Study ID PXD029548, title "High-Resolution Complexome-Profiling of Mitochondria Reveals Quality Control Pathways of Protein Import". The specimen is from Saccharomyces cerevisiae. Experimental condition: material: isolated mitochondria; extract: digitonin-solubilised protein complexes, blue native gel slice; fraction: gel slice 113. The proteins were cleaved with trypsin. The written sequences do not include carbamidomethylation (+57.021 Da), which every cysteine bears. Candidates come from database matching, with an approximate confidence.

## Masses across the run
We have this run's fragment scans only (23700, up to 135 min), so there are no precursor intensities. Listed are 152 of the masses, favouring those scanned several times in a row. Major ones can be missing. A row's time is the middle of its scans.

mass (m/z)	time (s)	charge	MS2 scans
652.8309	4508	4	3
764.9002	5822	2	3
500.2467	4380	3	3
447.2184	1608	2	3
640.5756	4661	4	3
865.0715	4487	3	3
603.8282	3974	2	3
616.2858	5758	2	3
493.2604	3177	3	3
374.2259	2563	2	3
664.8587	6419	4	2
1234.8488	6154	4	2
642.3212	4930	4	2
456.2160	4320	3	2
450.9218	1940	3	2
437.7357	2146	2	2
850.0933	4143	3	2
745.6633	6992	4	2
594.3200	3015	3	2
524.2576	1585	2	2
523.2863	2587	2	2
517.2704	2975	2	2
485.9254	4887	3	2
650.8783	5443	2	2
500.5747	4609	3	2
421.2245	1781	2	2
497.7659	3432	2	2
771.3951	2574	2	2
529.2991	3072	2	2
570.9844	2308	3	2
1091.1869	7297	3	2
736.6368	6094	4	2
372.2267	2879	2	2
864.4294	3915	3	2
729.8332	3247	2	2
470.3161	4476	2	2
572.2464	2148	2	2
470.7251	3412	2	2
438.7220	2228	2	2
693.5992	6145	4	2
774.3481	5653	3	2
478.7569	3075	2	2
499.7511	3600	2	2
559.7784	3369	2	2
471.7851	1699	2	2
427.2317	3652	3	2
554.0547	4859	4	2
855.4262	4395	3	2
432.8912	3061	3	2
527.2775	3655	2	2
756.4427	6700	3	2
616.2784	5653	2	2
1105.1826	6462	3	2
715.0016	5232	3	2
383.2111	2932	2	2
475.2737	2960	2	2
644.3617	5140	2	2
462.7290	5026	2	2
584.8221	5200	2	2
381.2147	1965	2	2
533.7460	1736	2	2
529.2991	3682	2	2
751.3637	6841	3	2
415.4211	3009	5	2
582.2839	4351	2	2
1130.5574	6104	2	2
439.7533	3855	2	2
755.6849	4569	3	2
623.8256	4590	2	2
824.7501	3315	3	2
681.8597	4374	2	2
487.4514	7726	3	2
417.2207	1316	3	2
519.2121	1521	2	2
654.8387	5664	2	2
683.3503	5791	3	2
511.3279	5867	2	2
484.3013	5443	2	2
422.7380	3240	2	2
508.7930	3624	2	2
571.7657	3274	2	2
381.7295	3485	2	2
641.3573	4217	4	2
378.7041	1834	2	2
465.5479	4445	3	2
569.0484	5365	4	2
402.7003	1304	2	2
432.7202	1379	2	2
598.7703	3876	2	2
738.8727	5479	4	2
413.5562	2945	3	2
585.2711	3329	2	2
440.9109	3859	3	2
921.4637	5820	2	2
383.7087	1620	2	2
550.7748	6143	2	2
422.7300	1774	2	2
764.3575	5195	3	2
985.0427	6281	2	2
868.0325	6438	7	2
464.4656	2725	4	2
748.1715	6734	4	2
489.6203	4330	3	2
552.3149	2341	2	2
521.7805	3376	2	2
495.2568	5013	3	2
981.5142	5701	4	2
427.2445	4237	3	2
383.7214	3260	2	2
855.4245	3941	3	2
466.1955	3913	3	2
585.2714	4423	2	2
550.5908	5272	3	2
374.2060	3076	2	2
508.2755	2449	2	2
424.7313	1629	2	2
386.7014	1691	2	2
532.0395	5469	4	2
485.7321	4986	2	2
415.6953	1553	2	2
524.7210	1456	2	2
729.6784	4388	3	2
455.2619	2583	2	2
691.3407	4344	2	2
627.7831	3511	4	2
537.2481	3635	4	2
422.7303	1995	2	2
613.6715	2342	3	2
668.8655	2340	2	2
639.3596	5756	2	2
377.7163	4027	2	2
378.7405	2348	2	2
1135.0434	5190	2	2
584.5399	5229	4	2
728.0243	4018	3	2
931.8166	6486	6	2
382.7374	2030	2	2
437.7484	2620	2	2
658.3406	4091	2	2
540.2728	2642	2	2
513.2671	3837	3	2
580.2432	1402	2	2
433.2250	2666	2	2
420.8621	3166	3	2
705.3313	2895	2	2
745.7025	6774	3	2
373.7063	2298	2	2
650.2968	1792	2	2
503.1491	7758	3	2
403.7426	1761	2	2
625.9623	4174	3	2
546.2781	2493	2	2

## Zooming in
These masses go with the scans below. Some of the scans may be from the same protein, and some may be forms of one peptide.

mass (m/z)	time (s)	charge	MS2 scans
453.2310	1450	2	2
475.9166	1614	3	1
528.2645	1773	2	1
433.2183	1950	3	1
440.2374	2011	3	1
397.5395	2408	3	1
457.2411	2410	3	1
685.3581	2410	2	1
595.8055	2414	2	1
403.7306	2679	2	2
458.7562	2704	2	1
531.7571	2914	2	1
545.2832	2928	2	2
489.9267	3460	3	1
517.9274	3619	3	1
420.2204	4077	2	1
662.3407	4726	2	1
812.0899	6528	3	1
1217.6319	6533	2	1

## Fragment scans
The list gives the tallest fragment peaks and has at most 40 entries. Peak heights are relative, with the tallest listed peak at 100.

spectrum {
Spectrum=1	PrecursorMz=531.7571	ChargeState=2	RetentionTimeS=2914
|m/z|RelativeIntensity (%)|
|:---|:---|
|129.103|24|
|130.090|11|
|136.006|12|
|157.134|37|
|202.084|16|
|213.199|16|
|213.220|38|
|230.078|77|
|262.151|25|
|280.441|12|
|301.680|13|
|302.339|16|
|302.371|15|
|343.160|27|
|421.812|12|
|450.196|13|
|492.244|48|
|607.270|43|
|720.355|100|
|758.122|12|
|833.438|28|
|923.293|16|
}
Labelled peaks: 202.08 a2, 230.08 b2, 262.15 y2, 343.16 b3, 492.24 y4, 607.27 y5, 720.36 y6, 833.44 y7
Possible peptides: {"NDILDTESR": "99%"}

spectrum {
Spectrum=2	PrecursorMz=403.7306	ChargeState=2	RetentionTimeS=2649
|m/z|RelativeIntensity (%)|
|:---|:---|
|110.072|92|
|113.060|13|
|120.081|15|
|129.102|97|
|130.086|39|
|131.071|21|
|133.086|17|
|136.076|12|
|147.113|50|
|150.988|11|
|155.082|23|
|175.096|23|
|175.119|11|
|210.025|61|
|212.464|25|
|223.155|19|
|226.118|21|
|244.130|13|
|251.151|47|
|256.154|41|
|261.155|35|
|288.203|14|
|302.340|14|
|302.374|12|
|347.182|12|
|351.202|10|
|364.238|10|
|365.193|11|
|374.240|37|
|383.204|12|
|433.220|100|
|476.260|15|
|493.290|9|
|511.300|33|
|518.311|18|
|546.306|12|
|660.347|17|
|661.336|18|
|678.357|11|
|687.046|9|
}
Labelled peaks: 110.07 imm H, 129.10 y1-H2O, 130.09 y1-NH3, 147.11 y1, 155.08 a2, 223.16 int. IH-CO, 244.13 y2-NH3, 251.15 int. IH, 256.15 y4++, 261.16 y2, 364.24 int. IHL, 365.19 int. HLN, 374.24 y3, 433.22 b4, 493.29 y4-H2O, 511.30 y4, 518.31 a5, 546.31 b5, 660.35 b6
Possible peptides: {"(pyro)-QAIHLNK": "98%"}

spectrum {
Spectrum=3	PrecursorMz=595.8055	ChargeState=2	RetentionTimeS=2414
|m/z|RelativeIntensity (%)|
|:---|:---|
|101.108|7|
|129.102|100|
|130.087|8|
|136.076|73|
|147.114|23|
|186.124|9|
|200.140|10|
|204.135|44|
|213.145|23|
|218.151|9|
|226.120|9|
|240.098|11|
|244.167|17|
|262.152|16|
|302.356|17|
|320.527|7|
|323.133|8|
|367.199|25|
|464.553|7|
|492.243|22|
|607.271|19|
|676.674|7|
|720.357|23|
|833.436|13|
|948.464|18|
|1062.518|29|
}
Relative to scan 1, the neutral mass is about 128.10 Da heavier. Recurring here: scan 1's y2, y4, y5, y6 and y7.
Labelled peaks: 101.11 a1, 226.12 b2-NH3, 262.15 y2, 492.24 y4, 607.27 y5, 720.36 y6, 833.44 y7, 948.46 y8, 1062.52 y9
Possible peptides: {"KNDILDTESR": "99%"}

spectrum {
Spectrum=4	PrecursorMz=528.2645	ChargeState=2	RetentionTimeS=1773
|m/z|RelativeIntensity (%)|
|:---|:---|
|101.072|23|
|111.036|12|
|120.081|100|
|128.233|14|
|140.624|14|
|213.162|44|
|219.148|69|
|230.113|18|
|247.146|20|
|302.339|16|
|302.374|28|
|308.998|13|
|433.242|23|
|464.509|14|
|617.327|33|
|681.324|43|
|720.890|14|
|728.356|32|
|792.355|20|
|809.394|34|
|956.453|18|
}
Labelled peaks: 101.07 imm Q, 120.08 imm F, 219.15 a2, 230.11 int. QT, 247.15 b2, 433.24 y5, 617.33 y7-CH4SO, 681.32 y7, 792.36 y8-NH3, 809.39 y8, 956.45 y9
Possible peptides: {"VFQTM(ox)ASGAK": "90%"}

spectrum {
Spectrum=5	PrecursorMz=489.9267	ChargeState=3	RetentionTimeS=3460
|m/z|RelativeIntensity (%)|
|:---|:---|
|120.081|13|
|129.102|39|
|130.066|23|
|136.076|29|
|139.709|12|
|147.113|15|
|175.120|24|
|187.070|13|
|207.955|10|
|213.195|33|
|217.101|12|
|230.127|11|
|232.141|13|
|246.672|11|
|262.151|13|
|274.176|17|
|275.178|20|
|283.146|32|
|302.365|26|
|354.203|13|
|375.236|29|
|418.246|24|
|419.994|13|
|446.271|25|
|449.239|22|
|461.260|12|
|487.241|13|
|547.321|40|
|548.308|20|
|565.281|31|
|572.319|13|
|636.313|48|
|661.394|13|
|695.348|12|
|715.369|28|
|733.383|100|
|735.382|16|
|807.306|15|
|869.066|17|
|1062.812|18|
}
Labelled peaks: 120.08 imm F, 175.12 y1, 187.07 int. GE, 262.15 y2, 283.15 b5++, 375.24 y3, 418.25 b4, 446.27 y4, 547.32 y5, 565.28 b5, 572.32 b6-CH4SO, 636.31 b6, 715.37 y7-H2O, 733.38 y7, 735.38 b7
Possible peptides: {"KAAFM(ox)AVGETALSR": "99%"}

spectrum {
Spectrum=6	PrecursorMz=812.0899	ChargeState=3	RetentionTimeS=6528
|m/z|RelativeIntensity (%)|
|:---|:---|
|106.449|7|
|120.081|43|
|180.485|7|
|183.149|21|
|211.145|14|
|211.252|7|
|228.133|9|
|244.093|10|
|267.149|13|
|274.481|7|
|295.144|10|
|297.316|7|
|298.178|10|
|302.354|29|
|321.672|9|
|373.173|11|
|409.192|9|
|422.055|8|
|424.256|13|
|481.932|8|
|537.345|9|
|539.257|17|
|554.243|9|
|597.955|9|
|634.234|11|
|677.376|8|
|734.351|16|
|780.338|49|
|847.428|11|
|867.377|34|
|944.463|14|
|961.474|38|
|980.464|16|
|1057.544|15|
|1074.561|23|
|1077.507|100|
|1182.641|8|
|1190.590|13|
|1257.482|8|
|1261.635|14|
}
Labelled peaks: 120.08 imm F, 183.15 int. LP-CO, 211.15 int. LP, 228.13 int. LN, 244.09 int. NE, 267.15 a2, 295.14 b2, 373.17 y3-H2O, 409.19 b3, 424.26 int. PVLN, 539.26 y9++, 554.24 y4, 634.23 int. PEYED, 734.35 b6, 780.34 y6, 847.43 b7, 867.38 y7, 944.46 b8-NH3, 961.47 b8, 980.46 y8, 1057.54 b9-NH3, 1074.56 b9, 1077.51 y9, 1190.59 y10, 1261.64 y11
Possible peptides: {"FFNEPVLNIVALPLSPEYEDK": "99%"}

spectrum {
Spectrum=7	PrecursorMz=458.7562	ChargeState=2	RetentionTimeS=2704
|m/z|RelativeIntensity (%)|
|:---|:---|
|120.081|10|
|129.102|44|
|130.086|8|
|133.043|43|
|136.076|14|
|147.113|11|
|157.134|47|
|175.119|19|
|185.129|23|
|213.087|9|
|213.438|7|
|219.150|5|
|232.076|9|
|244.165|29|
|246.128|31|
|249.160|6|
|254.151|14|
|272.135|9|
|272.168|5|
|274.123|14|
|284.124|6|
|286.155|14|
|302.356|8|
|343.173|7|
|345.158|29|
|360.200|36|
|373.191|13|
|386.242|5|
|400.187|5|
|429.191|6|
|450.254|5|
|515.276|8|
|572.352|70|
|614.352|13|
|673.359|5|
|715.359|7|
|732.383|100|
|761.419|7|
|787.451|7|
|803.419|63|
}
Labelled peaks: 133.04 imm C(cam), 157.13 a2, 175.12 y1, 185.13 b2, 232.08 int. AC, 246.13 int. CL-CO, 272.14 y2-NH3, 274.12 int. CL, 343.17 y3-NH3, 345.16 b3, 360.20 y3, 373.19 int. CLV, 572.35 y5, 715.36 y6-NH3, 732.38 y6, 803.42 y7
Possible peptides: {"IACLVANR": "99%"}

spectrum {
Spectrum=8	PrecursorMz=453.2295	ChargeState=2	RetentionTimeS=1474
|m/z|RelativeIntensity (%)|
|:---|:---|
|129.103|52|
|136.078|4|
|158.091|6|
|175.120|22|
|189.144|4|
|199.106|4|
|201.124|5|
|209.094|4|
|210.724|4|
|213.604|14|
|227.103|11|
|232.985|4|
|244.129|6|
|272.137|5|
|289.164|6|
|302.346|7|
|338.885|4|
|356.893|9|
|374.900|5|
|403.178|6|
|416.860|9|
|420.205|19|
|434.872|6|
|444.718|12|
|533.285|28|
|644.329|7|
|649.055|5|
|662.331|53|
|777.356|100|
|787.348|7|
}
Labelled peaks: 158.09 y1-NH3, 175.12 y1, 227.10 b2-NH3, 244.13 b2, 272.14 y2-NH3, 289.16 y2, 403.18 y3-NH3, 420.21 y3, 444.72 prec-NH3++, 533.29 y4, 644.33 y5-H2O, 662.33 y5, 777.36 y6
Possible peptides: {"KDEIMNR": "99%"}

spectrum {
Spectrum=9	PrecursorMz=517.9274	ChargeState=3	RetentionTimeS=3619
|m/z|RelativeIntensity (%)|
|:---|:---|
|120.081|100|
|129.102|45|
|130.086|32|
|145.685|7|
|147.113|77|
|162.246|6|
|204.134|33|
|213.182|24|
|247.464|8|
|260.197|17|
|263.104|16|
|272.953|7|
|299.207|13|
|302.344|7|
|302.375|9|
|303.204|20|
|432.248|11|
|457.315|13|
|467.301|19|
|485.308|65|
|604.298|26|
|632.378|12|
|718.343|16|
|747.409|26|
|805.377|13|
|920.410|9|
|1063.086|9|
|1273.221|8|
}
Labelled peaks: 120.08 imm F, 129.10 y1-H2O, 130.09 y1-NH3, 147.11 y1, 204.13 y2, 263.10 int. FD, 299.21 b3, 303.20 y3, 432.25 y4, 457.32 a5, 467.30 b5-H2O, 485.31 b5, 604.30 y6, 632.38 b6, 718.34 y7, 747.41 b7, 805.38 y8, 920.41 y9
Possible peptides: {"KGISVFDSNGDEVGK": "99%"}

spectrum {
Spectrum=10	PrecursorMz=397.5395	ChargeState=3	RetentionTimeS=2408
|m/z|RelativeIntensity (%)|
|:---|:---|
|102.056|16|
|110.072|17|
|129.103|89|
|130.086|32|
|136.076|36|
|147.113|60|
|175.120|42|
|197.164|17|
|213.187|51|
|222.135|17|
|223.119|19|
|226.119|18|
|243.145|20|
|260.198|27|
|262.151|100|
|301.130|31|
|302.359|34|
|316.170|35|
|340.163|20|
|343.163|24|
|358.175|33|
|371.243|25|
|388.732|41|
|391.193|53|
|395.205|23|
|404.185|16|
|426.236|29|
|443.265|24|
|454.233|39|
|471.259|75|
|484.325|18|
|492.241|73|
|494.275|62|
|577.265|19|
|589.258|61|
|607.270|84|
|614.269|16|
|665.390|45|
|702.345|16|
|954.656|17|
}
The same neutral mass as scan 3, in a different charge state and at about the same time. The peaks in common include that scan's y2, y4 and y5.
Labelled peaks: 102.06 imm E, 175.12 y1, 226.12 b2-NH3, 243.15 b2, 262.15 y2, 340.16 b3-H2O, 343.16 int. NDI, 358.18 b3, 391.19 y3, 443.27 a4, 454.23 b4-NH3, 471.26 b4, 492.24 y4, 589.26 y5-H2O, 607.27 y5, 702.35 y6-H2O
Possible peptides: {"KNDILDTESR": "99%"}

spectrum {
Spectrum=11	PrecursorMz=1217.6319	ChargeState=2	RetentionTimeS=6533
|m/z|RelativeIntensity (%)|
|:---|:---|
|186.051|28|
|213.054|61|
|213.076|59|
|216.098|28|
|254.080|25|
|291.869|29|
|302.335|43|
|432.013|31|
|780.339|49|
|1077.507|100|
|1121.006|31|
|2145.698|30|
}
Labelled peaks: 780.34 y6, 1077.51 y9
Possible peptides: {"FFNEPVLNIVALPLSPEYEDK": "60%"}

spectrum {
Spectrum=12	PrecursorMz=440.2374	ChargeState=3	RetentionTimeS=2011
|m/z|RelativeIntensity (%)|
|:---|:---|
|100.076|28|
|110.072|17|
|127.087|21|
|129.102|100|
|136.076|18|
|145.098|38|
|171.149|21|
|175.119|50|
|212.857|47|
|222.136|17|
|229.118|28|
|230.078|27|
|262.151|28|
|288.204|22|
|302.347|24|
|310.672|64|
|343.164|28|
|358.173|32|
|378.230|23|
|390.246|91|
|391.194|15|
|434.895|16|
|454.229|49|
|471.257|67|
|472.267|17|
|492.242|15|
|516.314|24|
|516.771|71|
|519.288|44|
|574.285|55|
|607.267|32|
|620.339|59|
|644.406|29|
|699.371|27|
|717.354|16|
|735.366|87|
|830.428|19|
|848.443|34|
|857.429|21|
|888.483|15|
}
Relative to scan 10, the neutral mass is about 128.09 Da heavier. The peaks in common include that scan's b3 and b4. Shifted by that mass: that scan's y2 to 390.25 (y3 here), y3 to 519.29 (y4 here), y4 to 620.34 (y5 here), y5 to 735.37 (y6 here).
Labelled peaks: 129.10 y1-H2O, 229.12 int. DI, 230.08 int. ND, 310.67 y5++, 343.16 int. NDI, 358.17 b3, 390.25 y3, 454.23 b4-NH3, 471.26 b4, 472.27 y8-H2O++, 519.29 y4, 620.34 y5, 699.37 b6, 717.35 y6-H2O, 735.37 y6, 848.44 y7
Possible peptides: {"KNDILDTESRK": "99%"}

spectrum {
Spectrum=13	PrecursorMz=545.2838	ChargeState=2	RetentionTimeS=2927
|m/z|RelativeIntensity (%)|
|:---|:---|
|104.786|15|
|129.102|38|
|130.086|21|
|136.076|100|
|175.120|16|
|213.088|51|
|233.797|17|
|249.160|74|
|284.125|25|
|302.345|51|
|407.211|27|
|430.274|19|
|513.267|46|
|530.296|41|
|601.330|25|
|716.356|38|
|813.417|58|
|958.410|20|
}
Labelled peaks: nothing assigned
Possible peptides: no confident match

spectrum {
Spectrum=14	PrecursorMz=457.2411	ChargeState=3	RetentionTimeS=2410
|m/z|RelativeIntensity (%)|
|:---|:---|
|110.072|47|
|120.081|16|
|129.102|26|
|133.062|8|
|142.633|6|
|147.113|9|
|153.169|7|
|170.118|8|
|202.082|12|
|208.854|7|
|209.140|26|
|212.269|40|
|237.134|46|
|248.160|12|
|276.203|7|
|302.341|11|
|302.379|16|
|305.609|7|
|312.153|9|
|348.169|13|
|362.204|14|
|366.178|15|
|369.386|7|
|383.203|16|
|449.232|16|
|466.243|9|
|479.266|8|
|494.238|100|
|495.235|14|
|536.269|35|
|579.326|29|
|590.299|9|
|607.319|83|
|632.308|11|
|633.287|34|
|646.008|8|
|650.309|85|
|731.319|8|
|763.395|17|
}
Labelled peaks: 110.07 imm H, 129.10 y1-H2O, 147.11 y1, 202.08 int. NS, 209.14 a2, 237.13 b2, 248.16 y2, 348.17 b3-H2O, 362.20 y3, 366.18 b3, 449.23 y4, 466.24 a4, 494.24 b4, 536.27 y5, 579.33 a5, 590.30 b5-NH3, 607.32 b5, 632.31 y6-H2O, 633.29 y6-NH3, 650.31 y6, 763.40 y7
Possible peptides: {"HVEQLLNSSNTK": "99%"}

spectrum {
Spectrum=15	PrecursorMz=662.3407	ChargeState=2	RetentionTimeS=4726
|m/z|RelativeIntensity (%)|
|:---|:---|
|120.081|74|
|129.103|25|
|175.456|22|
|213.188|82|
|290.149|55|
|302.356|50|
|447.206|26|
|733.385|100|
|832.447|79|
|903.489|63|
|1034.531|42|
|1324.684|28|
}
Labelled peaks: 120.08 imm F, 290.15 b3, 733.39 y7, 832.45 y8, 903.49 y9, 1034.53 y10
Possible peptides: {"AAFMAVGETALSR": "90%"}

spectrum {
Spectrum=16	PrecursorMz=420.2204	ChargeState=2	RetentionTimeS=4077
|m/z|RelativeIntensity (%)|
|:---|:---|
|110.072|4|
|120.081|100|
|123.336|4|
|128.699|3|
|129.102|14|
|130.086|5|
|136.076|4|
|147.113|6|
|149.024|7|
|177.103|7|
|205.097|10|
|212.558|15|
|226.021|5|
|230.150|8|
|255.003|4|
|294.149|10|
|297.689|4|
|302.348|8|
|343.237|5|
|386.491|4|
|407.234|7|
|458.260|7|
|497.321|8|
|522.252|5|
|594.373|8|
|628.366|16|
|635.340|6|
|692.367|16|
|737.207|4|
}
Labelled peaks: 120.08 imm F, 129.10 y1-H2O, 130.09 y1-NH3, 147.11 y1, 177.10 a2, 205.10 b2, 230.15 y2-CH4SO, 294.15 y2, 343.24 y3-CH4SO, 407.23 y3, 458.26 y4-CH4SO, 628.37 y6-CH4SO, 635.34 y5, 692.37 y6
Possible peptides: {"FGIDLM(ox)K": "99%"}

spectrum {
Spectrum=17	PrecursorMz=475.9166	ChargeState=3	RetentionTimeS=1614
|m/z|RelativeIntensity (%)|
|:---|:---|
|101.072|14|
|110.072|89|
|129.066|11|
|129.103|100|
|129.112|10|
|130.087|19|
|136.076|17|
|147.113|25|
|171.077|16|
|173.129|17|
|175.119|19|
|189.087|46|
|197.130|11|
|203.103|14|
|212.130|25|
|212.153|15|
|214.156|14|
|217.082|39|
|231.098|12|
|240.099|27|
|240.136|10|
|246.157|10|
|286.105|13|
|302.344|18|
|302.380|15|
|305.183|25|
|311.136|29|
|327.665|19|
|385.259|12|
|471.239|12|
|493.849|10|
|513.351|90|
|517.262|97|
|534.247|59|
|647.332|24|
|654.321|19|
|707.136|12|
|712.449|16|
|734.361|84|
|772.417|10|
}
Labelled peaks: 101.07 imm Q, 110.07 imm H, 129.10 y1-H2O, 130.09 y1-NH3, 147.11 y1, 240.14 b2-NH3, 305.18 y3, 327.67 y6++, 471.24 y9++, 517.26 y5, 654.32 y6, 772.42 b7
Possible peptides: {"KQLDSTVHPDTGK": "90%"}

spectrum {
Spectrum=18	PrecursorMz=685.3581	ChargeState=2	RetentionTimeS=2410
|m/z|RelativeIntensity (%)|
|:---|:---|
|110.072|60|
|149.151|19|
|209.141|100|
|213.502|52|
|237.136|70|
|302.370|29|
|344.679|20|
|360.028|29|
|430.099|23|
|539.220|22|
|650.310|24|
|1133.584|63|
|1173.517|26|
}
Labelled peaks: 110.07 imm H, 209.14 a2, 237.14 b2, 650.31 y6, 1133.58 y10
Possible peptides: {"HVEQLLNSSNTK": "60%"}

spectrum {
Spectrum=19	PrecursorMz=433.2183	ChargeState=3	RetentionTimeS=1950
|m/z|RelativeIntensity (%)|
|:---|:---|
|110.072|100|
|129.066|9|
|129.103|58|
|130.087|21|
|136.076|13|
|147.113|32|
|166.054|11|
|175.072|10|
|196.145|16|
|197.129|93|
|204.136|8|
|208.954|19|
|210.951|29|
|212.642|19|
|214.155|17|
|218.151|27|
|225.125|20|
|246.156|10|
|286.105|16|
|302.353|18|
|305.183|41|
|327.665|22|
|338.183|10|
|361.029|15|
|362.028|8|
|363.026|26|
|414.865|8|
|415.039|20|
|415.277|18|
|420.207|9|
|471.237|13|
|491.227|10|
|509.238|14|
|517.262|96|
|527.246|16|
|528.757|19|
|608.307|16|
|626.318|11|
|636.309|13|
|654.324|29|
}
Relative to scan 17, the neutral mass is about 128.09 Da lighter. Shared peaks include that scan's y1, y3, y5, y6, y6++ and y9++.
Labelled peaks: 110.07 imm H, 129.10 y1-H2O, 130.09 y1-NH3, 147.11 y1, 204.14 y2, 214.16 a2, 225.13 b2-NH3, 305.18 y3, 327.67 y6++, 338.18 int. TVH, 420.21 y4, 471.24 y9++, 517.26 y5, 527.25 b5-H2O, 528.76 y10++, 626.32 b6-H2O, 636.31 y6-H2O, 654.32 y6
Possible peptides: {"QLDSTVHPDTGK": "99%"}

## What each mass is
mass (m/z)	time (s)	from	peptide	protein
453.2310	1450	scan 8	KDEIMNR	PET127
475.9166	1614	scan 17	KQLDSTVHPDTGK	FSF1
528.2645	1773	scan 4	VFQTM(ox)ASGAK	NAT2
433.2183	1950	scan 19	QLDSTVHPDTGK	FSF1
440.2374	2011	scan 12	KNDILDTESRK	PET127
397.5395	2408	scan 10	KNDILDTESR	PET127
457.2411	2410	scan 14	HVEQLLNSSNTK	PET127
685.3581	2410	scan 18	HVEQLLNSSNTK (uncertain)	PET127, if the peptide is right
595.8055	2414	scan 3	KNDILDTESR	PET127
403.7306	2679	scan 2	(pyro)-QAIHLNK	FSF1
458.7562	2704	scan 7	IACLVANR	PET127
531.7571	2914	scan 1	NDILDTESR	PET127
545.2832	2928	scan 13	unknown	-
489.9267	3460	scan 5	KAAFM(ox)AVGETALSR	FSF1
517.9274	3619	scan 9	KGISVFDSNGDEVGK	FSF1
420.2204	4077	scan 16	FGIDLM(ox)K	NAT2
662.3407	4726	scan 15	AAFMAVGETALSR	FSF1
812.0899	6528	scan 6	FFNEPVLNIVALPLSPEYEDK	PET127
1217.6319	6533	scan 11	FFNEPVLNIVALPLSPEYEDK (uncertain)	PET127, if the peptide is right

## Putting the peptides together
- Scans 1, 3, 6, 7, 8, 10, 12 and 14: 7 peptides of Putative mitochondrial translation system component PET127 (PET127, P32606). These scans cover residues 519-526, 541-552, 574-594, 655-665 and 741-747 of its 800 residues. Scans 11 and 18 may belong here too.
- Scans 2, 5, 9, 15, 17 and 19: 6 peptides of Sideroflexin FSF1 (FSF1, Q12029). These scans cover residues 71-83, 208-222, 225-238 and 296-302 of its 327 residues.
- Scans 4 and 16: 2 peptides of Putative N-terminal acetyltransferase 2 (NAT2, P37293). These scans cover residues 230-236 and 241-250 of its 288 residues.